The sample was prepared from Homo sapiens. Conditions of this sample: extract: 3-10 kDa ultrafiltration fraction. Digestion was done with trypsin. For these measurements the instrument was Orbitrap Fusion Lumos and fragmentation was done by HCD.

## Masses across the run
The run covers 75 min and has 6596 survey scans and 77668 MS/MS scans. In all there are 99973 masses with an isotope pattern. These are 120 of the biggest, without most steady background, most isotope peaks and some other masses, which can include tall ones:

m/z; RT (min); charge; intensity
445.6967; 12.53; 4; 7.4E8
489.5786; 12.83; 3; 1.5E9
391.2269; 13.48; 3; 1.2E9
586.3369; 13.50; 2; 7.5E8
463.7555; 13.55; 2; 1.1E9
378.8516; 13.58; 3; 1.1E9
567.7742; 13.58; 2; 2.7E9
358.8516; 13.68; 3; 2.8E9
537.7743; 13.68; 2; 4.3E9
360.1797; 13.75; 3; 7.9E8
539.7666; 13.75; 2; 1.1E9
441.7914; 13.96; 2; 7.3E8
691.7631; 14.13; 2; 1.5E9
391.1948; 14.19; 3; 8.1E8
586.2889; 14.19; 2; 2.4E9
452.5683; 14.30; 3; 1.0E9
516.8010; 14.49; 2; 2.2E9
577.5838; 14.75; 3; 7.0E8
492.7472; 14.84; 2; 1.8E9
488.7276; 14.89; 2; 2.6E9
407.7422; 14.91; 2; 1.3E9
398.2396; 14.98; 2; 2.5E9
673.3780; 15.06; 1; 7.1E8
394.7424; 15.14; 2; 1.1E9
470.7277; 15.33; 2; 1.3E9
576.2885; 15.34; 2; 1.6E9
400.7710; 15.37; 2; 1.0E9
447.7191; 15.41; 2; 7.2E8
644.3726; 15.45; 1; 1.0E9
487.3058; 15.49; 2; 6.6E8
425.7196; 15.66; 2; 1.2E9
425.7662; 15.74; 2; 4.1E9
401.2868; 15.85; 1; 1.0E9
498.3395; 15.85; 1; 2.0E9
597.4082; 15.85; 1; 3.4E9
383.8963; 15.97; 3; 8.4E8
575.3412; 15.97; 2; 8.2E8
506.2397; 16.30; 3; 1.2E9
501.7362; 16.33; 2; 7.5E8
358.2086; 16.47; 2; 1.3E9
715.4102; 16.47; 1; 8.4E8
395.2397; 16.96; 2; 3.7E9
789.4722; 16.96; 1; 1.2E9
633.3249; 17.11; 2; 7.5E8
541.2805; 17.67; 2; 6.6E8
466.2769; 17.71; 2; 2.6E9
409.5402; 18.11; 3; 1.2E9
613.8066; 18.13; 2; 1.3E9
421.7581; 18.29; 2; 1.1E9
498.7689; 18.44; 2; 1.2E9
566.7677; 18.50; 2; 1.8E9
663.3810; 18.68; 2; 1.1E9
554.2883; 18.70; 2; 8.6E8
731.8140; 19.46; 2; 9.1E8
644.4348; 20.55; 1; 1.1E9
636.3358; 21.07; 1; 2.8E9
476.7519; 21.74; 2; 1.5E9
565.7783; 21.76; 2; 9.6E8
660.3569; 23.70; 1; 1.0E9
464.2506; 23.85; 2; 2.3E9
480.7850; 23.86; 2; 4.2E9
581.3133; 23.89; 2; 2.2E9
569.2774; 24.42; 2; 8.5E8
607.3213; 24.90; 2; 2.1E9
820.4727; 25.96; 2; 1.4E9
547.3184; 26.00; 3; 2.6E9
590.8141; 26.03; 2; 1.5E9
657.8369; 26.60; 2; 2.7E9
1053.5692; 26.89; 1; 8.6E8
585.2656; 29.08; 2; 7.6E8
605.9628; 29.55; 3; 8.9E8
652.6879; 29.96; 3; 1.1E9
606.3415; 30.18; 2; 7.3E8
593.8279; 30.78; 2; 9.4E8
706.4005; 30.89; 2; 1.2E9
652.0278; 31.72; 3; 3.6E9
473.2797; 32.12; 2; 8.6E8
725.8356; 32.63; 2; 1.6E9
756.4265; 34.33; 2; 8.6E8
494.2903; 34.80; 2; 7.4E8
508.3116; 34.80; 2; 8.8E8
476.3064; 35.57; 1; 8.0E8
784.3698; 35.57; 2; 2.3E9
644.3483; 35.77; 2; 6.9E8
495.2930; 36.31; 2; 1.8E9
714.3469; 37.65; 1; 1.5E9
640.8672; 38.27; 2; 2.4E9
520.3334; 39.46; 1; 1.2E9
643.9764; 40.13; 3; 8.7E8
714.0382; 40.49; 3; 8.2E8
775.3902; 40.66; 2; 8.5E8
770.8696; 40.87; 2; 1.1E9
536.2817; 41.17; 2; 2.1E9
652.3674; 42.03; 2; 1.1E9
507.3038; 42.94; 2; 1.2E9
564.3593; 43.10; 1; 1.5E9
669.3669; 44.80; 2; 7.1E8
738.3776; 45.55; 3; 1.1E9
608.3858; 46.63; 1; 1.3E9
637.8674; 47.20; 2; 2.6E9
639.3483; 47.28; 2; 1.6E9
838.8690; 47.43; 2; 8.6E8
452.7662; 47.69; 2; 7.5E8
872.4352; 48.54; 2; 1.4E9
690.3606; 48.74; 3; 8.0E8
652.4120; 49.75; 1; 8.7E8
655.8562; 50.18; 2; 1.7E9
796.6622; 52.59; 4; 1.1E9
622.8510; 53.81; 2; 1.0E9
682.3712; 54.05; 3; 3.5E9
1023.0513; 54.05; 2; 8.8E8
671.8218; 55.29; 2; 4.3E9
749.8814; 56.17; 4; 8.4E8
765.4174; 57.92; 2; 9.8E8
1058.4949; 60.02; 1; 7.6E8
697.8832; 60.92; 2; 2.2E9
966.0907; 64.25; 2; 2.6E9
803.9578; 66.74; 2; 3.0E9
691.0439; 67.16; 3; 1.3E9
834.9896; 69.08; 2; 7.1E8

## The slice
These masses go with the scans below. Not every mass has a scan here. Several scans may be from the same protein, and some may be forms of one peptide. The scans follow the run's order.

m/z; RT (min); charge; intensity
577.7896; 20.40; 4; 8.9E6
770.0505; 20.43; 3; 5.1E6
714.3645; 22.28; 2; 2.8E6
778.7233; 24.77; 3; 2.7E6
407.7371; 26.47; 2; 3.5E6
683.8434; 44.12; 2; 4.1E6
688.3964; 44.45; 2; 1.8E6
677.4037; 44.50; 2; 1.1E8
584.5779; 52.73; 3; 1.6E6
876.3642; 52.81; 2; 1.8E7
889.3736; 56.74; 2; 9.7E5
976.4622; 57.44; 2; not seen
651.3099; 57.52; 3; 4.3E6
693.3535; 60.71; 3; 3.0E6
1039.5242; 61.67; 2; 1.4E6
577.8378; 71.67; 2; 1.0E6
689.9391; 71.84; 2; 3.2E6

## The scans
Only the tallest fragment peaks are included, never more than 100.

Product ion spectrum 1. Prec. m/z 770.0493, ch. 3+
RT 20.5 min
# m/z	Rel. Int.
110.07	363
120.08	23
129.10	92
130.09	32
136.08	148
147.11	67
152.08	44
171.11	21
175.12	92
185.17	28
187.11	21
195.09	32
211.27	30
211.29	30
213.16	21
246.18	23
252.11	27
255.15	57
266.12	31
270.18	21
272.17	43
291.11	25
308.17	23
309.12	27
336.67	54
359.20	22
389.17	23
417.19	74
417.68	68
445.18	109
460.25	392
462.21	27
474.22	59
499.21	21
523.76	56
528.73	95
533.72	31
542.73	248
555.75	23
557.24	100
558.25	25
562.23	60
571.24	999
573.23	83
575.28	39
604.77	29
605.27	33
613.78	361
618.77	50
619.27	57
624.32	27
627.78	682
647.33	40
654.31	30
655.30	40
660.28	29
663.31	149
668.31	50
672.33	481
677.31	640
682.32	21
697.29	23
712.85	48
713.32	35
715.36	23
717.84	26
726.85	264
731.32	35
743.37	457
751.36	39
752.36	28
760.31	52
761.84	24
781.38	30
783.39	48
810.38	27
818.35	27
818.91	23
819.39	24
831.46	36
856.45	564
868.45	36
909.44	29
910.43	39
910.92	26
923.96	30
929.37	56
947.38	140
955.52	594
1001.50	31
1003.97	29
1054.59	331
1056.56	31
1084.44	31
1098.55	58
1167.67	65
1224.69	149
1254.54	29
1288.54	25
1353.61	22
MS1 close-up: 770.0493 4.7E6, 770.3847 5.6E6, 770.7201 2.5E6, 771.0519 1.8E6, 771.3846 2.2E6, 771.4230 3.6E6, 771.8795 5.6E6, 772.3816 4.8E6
Peptide call: SGYHQSASEHGLVVIAPDTSPR (near certain)
From: S-formylglutathione hydrolase (ESD, P10768)
Peak annotations:
110.07	H immonium
136.08	Y immonium
171.11	int GL
175.12	y1
185.17	int LV-CO
195.09	int HG
213.16	int LV
255.15	y2-NH3
266.12	int HQ
270.18	int GLV
272.17	y2
308.17	int HGL
336.67	y6^2
359.20	y3
417.19	a4
445.18	b4
460.25	y4
533.72	b10-H2O^2
542.73	b10^2
558.25	y5-NH3
562.23	b11-H2O^2
571.24	b11^2
575.28	y5
618.77	b12-H2O^2
619.27	b12-NH3^2
627.78	b12^2
654.31	y6-H2O
655.30	y6-NH3
660.28	b6
668.31	b13-H2O^2
672.33	y6
677.31	b13^2
717.84	b14-H2O^2
726.85	b14^2
731.32	b7
743.37	y7
783.39	b15^2
818.35	b8
818.91	b16^2
856.45	y8
868.45	y17^2
923.96	y18-NH3^2
929.37	b9-H2O
947.38	b9
955.52	y9
1054.59	y10
1084.44	b10
1167.67	y11
1224.69	y12
1353.61	b13

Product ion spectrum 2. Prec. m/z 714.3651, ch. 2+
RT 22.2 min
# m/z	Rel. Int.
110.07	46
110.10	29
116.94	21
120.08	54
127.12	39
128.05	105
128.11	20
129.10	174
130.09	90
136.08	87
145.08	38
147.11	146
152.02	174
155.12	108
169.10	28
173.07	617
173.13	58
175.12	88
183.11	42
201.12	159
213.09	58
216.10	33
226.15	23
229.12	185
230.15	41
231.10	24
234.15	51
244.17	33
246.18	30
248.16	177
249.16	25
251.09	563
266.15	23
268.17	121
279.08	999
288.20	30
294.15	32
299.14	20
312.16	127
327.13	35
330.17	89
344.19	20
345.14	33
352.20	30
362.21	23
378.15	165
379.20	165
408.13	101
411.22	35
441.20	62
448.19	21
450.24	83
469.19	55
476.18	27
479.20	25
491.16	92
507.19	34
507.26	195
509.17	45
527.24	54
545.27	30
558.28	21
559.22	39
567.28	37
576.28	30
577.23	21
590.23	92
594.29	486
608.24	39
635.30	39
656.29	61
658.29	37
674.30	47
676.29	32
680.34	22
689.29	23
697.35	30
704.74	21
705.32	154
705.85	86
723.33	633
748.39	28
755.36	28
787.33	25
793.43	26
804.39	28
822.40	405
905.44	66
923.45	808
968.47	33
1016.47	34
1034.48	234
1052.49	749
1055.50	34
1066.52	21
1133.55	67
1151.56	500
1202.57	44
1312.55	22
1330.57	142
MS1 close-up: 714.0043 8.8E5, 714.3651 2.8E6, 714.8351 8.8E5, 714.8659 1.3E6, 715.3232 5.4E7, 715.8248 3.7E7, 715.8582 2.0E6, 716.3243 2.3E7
Peptide call: not identified

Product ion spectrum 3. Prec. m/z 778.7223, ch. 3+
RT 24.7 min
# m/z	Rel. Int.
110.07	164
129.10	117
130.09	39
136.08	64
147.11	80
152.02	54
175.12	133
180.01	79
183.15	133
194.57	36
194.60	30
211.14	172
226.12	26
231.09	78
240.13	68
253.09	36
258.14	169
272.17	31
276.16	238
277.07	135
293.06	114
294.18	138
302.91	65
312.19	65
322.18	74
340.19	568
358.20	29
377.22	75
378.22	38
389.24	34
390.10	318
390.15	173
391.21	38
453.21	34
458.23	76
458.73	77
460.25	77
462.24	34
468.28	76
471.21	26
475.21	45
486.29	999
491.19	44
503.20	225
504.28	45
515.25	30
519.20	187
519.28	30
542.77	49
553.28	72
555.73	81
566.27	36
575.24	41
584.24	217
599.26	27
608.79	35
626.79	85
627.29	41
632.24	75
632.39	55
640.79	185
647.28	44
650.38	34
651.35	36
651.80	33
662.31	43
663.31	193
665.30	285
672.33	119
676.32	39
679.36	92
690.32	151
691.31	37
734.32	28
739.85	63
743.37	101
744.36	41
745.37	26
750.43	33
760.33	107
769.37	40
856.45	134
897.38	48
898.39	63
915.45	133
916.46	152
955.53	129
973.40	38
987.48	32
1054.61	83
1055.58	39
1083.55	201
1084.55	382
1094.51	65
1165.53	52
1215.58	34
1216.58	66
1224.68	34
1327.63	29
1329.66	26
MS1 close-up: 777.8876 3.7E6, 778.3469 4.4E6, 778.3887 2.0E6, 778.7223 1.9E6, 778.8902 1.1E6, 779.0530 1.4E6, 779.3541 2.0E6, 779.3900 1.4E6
Against scan 1, this peptide measures about 26.02 Da heavier. Shared peaks include scan 1's y2, y4, y6, y7, y8, y9, y10 and y12. Moved by the same mass, divided by the ion's charge: scan 1's b4 to 471.21, b9 to 973.40, b10^2 to 555.73, b11^2 to 584.24, b12^2 to 640.79.
Peptide call: (+26)-SGYHQSASEHGLVVIAPDTSPR (likely)
From: S-formylglutathione hydrolase (ESD, P10768), if the peptide is right
Peak annotations:
110.07	H immonium
136.08	Y immonium
175.12	y1
272.17	y2
460.25	y4
471.21	b4
519.28	y10-NH3^2
555.73	b10^2
575.24	b11-H2O^2
584.24	b11^2
599.26	b5
640.79	b12^2
672.33	y6
690.32	b13^2
739.85	b14^2
743.37	y7
856.45	y8
955.53	y9
973.40	b9
1054.61	y10
1224.68	y12

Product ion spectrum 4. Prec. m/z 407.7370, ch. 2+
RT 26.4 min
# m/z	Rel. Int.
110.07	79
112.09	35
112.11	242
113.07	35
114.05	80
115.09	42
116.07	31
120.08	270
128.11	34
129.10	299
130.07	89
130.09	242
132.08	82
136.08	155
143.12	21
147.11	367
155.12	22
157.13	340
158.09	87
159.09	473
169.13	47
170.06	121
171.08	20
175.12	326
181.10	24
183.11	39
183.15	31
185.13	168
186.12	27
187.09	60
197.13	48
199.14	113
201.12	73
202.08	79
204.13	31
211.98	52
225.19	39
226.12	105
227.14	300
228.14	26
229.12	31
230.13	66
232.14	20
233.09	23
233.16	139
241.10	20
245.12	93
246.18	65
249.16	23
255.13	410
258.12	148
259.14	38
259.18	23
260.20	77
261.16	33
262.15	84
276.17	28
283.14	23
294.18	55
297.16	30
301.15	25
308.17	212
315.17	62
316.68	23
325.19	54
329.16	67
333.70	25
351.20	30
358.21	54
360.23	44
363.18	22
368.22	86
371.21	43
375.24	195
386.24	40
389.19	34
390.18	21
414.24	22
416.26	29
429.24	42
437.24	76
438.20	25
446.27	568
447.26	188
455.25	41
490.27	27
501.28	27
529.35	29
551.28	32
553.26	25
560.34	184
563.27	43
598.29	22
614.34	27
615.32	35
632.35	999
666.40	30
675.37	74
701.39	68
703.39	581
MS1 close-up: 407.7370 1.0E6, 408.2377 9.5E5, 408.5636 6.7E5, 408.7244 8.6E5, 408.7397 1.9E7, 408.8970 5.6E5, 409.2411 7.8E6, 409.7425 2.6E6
Peptide call: (+26)-LDISNVK (likely) / (+26)-IDISNVK (long shot)
The sequence fits with Ile and with Leu.
From: ATP-dependent RNA helicase DDX3X (DDX3X, O00571) (or a close relative)
Peak annotations under the best match:
112.11	a1
129.10	y1-H2O
130.09	y1-NH3
147.11	y1
227.14	a2
246.18	y2
255.13	b2
297.16	int ISN-H2O
301.15	int SNV
315.17	int ISN
360.23	y3
368.22	b3
414.24	int ISNV
429.24	y4-H2O
437.24	b4-H2O
447.26	y4
455.25	b4
551.28	b5-H2O
560.34	y5
675.37	y6

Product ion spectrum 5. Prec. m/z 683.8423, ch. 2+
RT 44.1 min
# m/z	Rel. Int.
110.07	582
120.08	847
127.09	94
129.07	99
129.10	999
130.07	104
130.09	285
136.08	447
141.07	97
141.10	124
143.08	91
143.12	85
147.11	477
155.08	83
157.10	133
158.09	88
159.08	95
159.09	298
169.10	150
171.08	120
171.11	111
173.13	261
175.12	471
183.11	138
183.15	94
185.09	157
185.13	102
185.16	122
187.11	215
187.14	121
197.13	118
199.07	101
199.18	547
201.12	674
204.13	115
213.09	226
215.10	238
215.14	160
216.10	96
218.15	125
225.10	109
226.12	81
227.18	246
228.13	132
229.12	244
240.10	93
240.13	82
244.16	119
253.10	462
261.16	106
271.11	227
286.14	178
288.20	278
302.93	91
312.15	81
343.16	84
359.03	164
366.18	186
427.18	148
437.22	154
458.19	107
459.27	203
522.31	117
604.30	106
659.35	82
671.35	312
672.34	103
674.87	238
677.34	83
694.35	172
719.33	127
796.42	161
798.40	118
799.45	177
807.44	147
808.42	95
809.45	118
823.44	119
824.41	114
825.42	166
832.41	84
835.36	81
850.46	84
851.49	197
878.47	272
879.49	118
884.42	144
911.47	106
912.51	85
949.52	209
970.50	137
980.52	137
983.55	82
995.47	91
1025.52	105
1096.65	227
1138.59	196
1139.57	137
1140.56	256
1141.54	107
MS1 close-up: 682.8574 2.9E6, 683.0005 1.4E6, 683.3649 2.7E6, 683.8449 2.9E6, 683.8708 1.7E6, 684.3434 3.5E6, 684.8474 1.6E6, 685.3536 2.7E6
Peptide call: SGSWAAIYQDIR (very likely)
From: Tyrosine-protein phosphatase non-receptor type 1 (PTPN1, P18031)
Peak annotations:
136.08	Y immonium
158.09	y1-NH3
159.09	W immonium
175.12	y1
288.20	y2
694.35	y5
807.44	y6
878.47	y7
949.52	y8

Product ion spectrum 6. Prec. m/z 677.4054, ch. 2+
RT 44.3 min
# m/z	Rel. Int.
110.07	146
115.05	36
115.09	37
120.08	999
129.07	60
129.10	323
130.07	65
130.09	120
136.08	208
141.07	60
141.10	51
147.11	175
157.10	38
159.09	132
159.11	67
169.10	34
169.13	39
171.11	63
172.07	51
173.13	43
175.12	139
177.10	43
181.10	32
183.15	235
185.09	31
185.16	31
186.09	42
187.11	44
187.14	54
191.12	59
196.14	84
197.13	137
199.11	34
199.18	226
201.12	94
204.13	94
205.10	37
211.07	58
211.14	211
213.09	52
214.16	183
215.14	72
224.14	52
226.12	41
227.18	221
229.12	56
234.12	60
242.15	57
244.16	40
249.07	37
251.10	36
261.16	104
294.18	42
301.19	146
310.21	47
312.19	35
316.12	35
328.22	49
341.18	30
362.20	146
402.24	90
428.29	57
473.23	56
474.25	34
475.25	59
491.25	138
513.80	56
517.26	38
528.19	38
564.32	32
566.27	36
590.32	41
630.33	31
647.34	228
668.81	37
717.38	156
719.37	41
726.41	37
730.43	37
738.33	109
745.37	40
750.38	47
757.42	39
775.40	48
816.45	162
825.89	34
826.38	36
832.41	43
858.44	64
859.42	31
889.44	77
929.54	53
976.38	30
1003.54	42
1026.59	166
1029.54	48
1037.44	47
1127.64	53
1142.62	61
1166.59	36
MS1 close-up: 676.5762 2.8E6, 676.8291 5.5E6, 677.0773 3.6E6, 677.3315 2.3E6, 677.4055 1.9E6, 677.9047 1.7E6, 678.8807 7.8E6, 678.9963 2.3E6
Peptide call: ILTPLVSLDTPGK (near certain)
From: Glyoxalase domain-containing protein 4 (GLOD4, Q9HC38)
Peak annotations:
129.10	y1-H2O
130.09	y1-NH3
147.11	y1
187.11	y2-NH3
199.18	a2
204.13	y2
227.18	b2
294.18	int LTP-H2O
301.19	y3
310.21	b3-H2O
312.19	int LTP
328.22	b3
402.24	y4
513.80	y10^2
517.26	y5
564.32	y11^2
717.38	y7
816.45	y8
929.54	y9
1026.59	y10
1127.64	y11

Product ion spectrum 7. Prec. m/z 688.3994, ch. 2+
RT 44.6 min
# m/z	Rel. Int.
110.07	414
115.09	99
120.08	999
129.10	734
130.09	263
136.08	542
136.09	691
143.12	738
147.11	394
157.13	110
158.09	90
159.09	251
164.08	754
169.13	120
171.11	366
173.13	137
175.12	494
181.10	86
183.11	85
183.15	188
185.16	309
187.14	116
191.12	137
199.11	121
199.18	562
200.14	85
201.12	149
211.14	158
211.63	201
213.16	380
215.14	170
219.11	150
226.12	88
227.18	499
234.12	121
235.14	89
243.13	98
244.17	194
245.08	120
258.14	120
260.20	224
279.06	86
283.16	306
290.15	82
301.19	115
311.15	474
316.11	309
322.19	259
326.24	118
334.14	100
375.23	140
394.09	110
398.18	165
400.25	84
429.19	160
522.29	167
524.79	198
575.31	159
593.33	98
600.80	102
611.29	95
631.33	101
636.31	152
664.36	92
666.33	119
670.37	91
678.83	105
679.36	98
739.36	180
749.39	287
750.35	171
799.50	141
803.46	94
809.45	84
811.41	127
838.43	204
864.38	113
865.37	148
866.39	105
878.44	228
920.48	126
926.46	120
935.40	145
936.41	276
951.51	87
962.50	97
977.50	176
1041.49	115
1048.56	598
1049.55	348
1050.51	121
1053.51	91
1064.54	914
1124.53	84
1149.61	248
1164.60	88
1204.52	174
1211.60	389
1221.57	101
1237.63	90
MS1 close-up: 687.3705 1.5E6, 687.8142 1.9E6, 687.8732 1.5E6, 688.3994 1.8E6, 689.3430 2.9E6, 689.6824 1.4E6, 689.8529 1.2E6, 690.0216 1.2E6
Compared with scan 6, this peptide measures about 21.99 Da heavier. Shared peaks include scan 6's b2, y1 and y3. Shifted by that mass, divided by the ion's charge: that scan's y7 to 739.36, y8 to 838.43, y9 to 951.51, y10 to 1048.56, y10^2 to 524.79.
Peptide call: ILTPLVSLDTPGK with a sodium ion in place of a proton (+21.982 Da) (unlocalised) (very likely)
From: Glyoxalase domain-containing protein 4 (GLOD4, Q9HC38)
Peak annotations:
129.10	y1-H2O
130.09	y1-NH3
147.11	y1
199.18	a2
227.18	b2
301.19	y3
524.79	y10^2
575.31	y11^2
739.36	y7
838.43	y8
951.51	y9
1048.56	y10
1149.61	y11

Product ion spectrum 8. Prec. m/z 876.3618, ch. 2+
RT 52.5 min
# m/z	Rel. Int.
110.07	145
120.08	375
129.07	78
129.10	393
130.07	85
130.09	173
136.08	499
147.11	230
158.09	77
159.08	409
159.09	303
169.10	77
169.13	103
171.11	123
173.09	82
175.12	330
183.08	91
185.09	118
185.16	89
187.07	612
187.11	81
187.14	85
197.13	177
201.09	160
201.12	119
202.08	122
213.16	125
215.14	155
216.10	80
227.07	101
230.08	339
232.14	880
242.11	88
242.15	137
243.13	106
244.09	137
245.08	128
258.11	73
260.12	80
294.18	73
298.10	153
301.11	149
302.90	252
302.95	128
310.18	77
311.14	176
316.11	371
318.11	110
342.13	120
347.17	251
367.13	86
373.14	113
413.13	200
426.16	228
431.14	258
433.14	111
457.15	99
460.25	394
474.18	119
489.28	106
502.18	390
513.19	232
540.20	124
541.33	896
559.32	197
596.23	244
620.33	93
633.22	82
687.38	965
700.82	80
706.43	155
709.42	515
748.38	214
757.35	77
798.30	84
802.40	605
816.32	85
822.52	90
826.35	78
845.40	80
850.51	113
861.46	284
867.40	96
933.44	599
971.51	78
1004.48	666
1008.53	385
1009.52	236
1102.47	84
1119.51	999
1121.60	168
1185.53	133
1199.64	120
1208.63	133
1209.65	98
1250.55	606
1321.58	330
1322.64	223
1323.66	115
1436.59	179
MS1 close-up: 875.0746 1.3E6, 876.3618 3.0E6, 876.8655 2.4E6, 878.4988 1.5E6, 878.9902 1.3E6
Peptide call: DAEDAMDAMDGAVLDGR (near certain)
From: Serine/arginine-rich splicing factor 2 (SRSF2, Q01130)
Peak annotations:
129.07	int GA
158.09	y1-NH3
159.08	a2
171.11	int AV
173.09	int AE-CO
175.12	y1
183.08	int AE-H2O
185.16	int VL-CO
187.07	b2
201.09	int AE
213.16	int VL
227.07	int ED-H2O
232.14	y2
244.09	int DGA
245.08	int ED
298.10	b3-H2O
316.11	b3
318.11	int DAM
347.17	y3
413.13	b4-H2O
431.14	b4
433.14	int DAMD
460.25	y4
474.18	a5
502.18	b5
559.32	y5
633.22	b6
687.38	y7
802.40	y8
933.44	y9
1004.48	y10
1102.47	y11-NH3
1119.51	y11
1250.55	y12
1321.58	y13
1436.59	y14

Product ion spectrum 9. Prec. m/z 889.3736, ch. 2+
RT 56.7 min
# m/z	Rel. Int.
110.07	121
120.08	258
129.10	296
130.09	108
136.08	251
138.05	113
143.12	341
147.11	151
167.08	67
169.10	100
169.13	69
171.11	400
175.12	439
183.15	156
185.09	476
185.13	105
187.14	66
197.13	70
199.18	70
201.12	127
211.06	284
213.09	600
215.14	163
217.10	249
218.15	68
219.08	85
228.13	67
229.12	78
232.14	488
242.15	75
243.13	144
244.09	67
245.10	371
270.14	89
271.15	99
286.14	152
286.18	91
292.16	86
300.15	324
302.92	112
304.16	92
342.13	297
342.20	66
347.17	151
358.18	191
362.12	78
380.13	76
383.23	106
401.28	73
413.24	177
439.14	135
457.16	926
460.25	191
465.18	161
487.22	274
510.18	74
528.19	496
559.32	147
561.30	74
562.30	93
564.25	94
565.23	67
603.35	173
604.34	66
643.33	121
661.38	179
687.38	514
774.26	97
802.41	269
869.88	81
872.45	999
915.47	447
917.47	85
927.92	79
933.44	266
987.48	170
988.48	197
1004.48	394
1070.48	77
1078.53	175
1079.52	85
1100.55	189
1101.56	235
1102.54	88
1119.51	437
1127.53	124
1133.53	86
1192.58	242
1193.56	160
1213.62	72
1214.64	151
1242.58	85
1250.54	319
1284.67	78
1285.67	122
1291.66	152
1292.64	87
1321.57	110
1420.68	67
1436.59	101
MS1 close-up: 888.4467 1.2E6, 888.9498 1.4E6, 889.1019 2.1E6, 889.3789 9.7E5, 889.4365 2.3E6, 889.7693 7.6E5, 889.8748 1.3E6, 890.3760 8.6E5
Against scan 8, this peptide measures about 26.02 Da heavier. Shared peaks include scan 8's y5, y7, y8, y9, y10, y11, y12 and y13. Shifted by that mass: scan 8's b3 to 342.13, b4 to 457.16, b5 to 528.19.
Peptide call: (+26)-DAEDAMDAMDGAVLDGR (very likely)
From: Serine/arginine-rich splicing factor 2 (SRSF2, Q01130)
Peak annotations:
175.12	y1
185.09	a2
213.09	b2
228.13	int GAV
232.14	y2
244.09	int DGA
286.14	int LDG
342.13	b3
347.17	y3
439.14	b4-H2O
457.16	b4
460.25	y4
510.18	b5-H2O
528.19	b5
559.32	y5
687.38	y7
774.26	b7
802.41	y8
933.44	y9
1004.48	y10
1119.51	y11
1250.54	y12
1321.57	y13

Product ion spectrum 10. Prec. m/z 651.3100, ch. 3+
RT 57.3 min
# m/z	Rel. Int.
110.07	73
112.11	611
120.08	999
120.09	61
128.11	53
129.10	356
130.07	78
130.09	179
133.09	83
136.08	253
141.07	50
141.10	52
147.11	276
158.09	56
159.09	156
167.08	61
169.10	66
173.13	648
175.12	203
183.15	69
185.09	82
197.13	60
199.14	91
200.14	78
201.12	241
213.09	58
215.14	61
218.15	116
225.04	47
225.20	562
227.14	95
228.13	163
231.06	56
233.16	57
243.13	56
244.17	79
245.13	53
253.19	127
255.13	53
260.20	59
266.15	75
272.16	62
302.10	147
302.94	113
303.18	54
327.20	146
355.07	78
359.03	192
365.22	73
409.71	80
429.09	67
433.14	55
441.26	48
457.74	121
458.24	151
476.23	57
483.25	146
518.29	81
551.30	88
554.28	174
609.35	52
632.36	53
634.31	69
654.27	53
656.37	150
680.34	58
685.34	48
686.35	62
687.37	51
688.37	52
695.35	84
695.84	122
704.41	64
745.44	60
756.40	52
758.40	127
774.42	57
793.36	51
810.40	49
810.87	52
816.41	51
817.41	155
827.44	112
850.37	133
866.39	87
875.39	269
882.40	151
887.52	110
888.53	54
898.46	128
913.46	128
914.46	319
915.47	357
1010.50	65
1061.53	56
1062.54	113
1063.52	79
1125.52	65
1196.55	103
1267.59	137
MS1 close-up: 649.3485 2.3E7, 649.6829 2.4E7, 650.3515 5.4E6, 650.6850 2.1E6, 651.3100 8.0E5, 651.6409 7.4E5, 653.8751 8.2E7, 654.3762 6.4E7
Peptide call: (+26)-LLDDAMAADKSDEWFAK (very likely)
From: Glyoxalase domain-containing protein 4 (GLOD4, Q9HC38)
Peak annotations:
112.11	a1
120.08	F immonium
129.10	y1-H2O
130.09	y1-NH3
147.11	y1
159.09	W immonium
200.14	y2-H2O
201.12	y2-NH3
218.15	y2
225.20	a2
253.19	b2
302.10	int DDA
365.22	y3
433.14	int DDAM
483.25	b4
551.30	y4
554.28	b5
634.31	y11^2
680.34	y5
850.37	y15^2
882.40	y7
1010.50	y8
1125.52	y9
1196.55	y10
1267.59	y11

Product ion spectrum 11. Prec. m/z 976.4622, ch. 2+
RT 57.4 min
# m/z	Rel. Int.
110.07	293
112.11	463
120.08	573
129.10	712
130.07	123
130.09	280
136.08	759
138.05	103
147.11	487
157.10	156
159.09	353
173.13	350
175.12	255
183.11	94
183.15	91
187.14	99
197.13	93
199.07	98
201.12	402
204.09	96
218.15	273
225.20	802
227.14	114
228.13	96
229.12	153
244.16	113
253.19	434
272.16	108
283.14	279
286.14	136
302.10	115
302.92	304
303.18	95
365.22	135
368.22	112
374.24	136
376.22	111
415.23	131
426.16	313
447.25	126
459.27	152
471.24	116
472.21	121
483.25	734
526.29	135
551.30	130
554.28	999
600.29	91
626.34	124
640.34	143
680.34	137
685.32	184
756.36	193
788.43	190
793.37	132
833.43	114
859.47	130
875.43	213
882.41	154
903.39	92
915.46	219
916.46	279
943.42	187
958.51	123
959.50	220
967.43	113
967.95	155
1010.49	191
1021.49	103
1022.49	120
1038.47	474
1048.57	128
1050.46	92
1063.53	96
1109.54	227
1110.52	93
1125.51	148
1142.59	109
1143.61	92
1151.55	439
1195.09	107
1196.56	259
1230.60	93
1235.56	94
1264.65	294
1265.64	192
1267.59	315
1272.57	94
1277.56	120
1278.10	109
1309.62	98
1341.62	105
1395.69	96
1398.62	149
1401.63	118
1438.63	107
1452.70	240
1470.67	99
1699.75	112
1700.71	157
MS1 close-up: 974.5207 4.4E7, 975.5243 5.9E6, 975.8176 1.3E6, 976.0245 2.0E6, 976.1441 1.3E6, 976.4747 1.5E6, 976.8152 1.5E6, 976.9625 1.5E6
The same neutral mass as scan 10, at another charge and at about the same time. The peaks in common include scan 10's y3, y4, y5, y7, y8, y9, y10 and y11.
Peptide call: (+26)-LLDDAMAADKSDEWFAK (very likely)
From: Glyoxalase domain-containing protein 4 (GLOD4, Q9HC38)
Peak annotations:
112.11	a1
120.08	F immonium
129.10	y1-H2O
130.09	y1-NH3
147.11	y1
159.09	W immonium
201.12	y2-NH3
218.15	y2
225.20	a2
229.12	int LD
253.19	b2
302.10	int DDA
365.22	y3
368.22	b3
483.25	b4
526.29	a5
551.30	y4
554.28	b5
680.34	y5
685.32	b6
756.36	b7
882.41	y7
967.95	precursor-NH3^2
1010.49	y8
1125.51	y9
1196.56	y10
1267.59	y11
1272.57	b12
1398.62	y12
1401.63	b13
1699.75	y15

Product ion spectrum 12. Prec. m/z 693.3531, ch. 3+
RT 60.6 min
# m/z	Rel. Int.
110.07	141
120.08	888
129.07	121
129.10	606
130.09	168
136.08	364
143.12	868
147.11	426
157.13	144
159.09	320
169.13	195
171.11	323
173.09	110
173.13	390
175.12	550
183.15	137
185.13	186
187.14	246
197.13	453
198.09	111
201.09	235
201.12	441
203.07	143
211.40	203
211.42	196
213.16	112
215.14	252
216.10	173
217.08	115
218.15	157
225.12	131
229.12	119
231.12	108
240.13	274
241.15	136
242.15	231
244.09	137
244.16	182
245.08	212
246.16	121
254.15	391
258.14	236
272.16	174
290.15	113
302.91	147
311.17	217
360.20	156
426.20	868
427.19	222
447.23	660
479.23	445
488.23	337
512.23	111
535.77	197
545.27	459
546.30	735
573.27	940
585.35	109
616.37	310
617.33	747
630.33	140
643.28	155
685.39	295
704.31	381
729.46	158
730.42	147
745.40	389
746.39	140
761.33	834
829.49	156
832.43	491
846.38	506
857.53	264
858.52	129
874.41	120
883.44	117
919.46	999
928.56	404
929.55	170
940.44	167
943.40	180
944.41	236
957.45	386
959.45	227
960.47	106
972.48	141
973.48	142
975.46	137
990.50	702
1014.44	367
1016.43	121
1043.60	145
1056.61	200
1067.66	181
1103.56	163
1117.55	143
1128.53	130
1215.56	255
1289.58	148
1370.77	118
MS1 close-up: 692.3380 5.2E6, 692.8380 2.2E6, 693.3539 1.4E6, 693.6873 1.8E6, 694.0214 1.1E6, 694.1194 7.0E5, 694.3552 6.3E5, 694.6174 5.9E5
Peptide call: (+26)-LGNDFMGITLASSQAVSNAR (very likely)
From: Glyoxalase domain-containing protein 4 (GLOD4, Q9HC38)
Peak annotations:
120.08	F immonium
143.12	int GI-CO
157.13	int LA-CO
169.13	a2
171.11	int GI
175.12	y1
185.13	int LA
187.14	int IT-CO
197.13	b2
198.09	int SQ-H2O
215.14	int IT
216.10	int SQ
240.13	int AVS-H2O
246.16	y2
254.15	int GIT-H2O
258.14	int AVS
272.16	int GIT
311.17	b3
360.20	y3
426.20	b4
447.23	y4
545.27	a5
546.30	y5
573.27	b5
617.33	y6
704.31	b6
745.40	y7
761.33	b7
832.43	y8
874.41	b8
919.46	y9
957.45	b9-H2O
972.48	y10-H2O
973.48	y10-H2O isotope
975.46	b9
990.50	y10

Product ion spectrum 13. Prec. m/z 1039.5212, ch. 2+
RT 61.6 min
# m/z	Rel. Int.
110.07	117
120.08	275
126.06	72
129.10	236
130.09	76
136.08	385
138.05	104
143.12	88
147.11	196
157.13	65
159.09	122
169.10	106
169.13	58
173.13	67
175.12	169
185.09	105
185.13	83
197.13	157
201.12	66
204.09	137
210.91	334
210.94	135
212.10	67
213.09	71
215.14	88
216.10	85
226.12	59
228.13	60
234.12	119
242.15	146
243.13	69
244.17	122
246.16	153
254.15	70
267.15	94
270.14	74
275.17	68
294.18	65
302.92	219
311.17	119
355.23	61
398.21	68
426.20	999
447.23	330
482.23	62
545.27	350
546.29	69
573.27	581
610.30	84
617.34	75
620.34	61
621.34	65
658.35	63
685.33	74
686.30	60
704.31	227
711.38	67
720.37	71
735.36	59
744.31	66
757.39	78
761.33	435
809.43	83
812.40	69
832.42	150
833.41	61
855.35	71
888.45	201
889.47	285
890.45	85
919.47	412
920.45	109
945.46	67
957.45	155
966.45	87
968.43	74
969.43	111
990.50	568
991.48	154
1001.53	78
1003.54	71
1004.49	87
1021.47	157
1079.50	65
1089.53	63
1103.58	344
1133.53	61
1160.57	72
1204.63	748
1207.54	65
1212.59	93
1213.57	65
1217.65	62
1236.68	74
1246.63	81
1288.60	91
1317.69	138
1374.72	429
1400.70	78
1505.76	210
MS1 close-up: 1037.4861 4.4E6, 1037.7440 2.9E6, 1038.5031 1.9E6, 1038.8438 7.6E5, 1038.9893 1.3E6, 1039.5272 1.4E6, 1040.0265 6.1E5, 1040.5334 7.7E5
Same neutral mass as scan 12, in a different charge state. The peaks in common include that scan's y1, y2, y4, y5, y6, y8, y9 and y10.
Peptide call: (+26)-LGNDFMGITLASSQAVSNAR (very likely)
From: Glyoxalase domain-containing protein 4 (GLOD4, Q9HC38)
Peak annotations:
120.08	F immonium
157.13	int LA-CO
169.13	a2
175.12	y1
185.13	int LA
197.13	b2
215.14	int IT
216.10	int SQ
246.16	y2
311.17	b3
426.20	b4
447.23	y4
545.27	a5
546.29	y5
573.27	b5
617.34	y6
686.30	b6-H2O
704.31	b6
744.31	b7-NH3
761.33	b7
832.42	y8
919.47	y9
957.45	b9-H2O
990.50	y10
1103.58	y11
1204.63	y12
1246.63	b12
1317.69	y13
1374.72	y14
1505.76	y15

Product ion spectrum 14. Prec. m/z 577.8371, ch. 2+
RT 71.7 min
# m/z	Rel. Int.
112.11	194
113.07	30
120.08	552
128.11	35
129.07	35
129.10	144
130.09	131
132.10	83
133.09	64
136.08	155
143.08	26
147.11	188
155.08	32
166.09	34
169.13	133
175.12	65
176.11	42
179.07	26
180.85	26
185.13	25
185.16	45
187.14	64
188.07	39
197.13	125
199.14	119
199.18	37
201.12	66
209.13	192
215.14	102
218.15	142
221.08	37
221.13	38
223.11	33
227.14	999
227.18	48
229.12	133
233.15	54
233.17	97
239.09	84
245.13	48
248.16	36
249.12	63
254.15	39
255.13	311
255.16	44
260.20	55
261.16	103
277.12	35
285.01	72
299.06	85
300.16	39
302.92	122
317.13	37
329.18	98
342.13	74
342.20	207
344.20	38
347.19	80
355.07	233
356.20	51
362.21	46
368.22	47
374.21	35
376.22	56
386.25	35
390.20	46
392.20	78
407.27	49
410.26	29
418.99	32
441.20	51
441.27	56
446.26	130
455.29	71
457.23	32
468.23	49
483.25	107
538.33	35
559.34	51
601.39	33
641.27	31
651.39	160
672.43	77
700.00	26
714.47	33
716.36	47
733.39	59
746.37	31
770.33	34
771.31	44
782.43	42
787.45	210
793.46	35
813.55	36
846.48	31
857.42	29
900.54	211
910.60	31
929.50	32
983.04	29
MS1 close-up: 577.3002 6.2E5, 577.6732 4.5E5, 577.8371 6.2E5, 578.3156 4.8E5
Peptide call: (+26)-DLLDLLVEAK (very likely)
From: ATP-dependent RNA helicase DDX3X (DDX3X, O00571) (or a close relative)
Peak annotations:
129.10	y1-H2O
130.09	y1-NH3
147.11	y1
201.12	y2-NH3
218.15	y2
227.14	a2
255.13	b2
300.16	int VEA
329.18	y3-H2O
342.20	int LLD
347.19	y3
368.22	b3
441.27	int DLLV
446.26	y4
455.29	int LLDL
483.25	b4
559.34	y5
672.43	y6
787.45	y7
900.54	y8

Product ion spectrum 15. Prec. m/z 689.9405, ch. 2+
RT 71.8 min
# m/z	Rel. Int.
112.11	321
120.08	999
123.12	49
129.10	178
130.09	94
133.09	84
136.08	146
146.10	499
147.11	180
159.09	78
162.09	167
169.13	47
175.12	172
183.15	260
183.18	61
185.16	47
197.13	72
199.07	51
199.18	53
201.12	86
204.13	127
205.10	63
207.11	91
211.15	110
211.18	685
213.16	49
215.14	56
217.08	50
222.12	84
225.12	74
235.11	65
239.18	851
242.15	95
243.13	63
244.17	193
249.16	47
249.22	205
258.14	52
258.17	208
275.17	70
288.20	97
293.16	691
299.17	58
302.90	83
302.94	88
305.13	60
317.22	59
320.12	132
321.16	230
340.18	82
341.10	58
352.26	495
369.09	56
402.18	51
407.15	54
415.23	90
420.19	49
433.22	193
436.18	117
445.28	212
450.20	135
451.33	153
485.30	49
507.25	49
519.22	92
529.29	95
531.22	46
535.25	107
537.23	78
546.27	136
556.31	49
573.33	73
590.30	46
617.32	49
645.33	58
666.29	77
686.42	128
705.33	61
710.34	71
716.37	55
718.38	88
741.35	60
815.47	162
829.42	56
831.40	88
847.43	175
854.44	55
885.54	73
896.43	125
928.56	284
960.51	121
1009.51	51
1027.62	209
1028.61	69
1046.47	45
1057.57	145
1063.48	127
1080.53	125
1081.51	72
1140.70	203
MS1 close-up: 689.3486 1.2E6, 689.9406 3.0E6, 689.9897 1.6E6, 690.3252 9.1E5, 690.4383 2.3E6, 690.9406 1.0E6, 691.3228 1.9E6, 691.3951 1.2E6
Peptide call: (+26)-VLLVLELQGLQK (very likely)
From: Neutral alpha-glucosidase AB (GANAB, Q14697)
Peak annotations:
129.10	y1-H2O
130.09	y1-NH3
147.11	y1
211.18	a2
239.18	b2
258.14	y2-NH3
275.17	y2
299.17	int LQG
352.26	b3
445.28	y4
451.33	b4
556.31	y5-NH3
573.33	y5
686.42	y6
815.47	y7
928.56	y8
1027.62	y9
1140.70	y10

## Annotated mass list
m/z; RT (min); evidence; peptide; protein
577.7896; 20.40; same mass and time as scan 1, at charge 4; SGYHQSASEHGLVVIAPDTSPR; ESD
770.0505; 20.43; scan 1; SGYHQSASEHGLVVIAPDTSPR; ESD
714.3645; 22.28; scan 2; unlabelled; -
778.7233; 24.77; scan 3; (+26)-SGYHQSASEHGLVVIAPDTSPR (uncertain); ESD, if the peptide is right
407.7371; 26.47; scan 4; (+26)-LDISNVK (I or L uncertain); DDX3X (or a close relative)
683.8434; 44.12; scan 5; SGSWAAIYQDIR; PTPN1
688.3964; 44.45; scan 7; ILTPLVSLDTPGK + a sodium ion in place of a proton (+21.982 Da) (site open); GLOD4
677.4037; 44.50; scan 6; ILTPLVSLDTPGK; GLOD4
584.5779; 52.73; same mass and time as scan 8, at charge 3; DAEDAMDAMDGAVLDGR; SRSF2
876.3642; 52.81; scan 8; DAEDAMDAMDGAVLDGR; SRSF2
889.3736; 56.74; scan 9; (+26)-DAEDAMDAMDGAVLDGR; SRSF2
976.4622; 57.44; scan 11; (+26)-LLDDAMAADKSDEWFAK; GLOD4
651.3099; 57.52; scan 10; (+26)-LLDDAMAADKSDEWFAK; GLOD4
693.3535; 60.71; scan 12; (+26)-LGNDFMGITLASSQAVSNAR; GLOD4
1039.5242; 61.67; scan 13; (+26)-LGNDFMGITLASSQAVSNAR; GLOD4
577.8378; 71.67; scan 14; (+26)-DLLDLLVEAK; DDX3X (or a close relative)
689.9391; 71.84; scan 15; (+26)-VLLVLELQGLQK; GANAB

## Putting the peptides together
- Scans 4 and 14: 2 peptides of ATP-dependent RNA helicase DDX3X (DDX3X, O00571). These scans cover residues 505-511 and 555-564 of its 662 residues. Each could also come from a close relative.
- Scans 6, 7, 10, 11, 12 and 13: 3 peptides of Glyoxalase domain-containing protein 4 (GLOD4, Q9HC38). These scans cover residues 97-116, 240-252 and 289-305 of its 313 residues.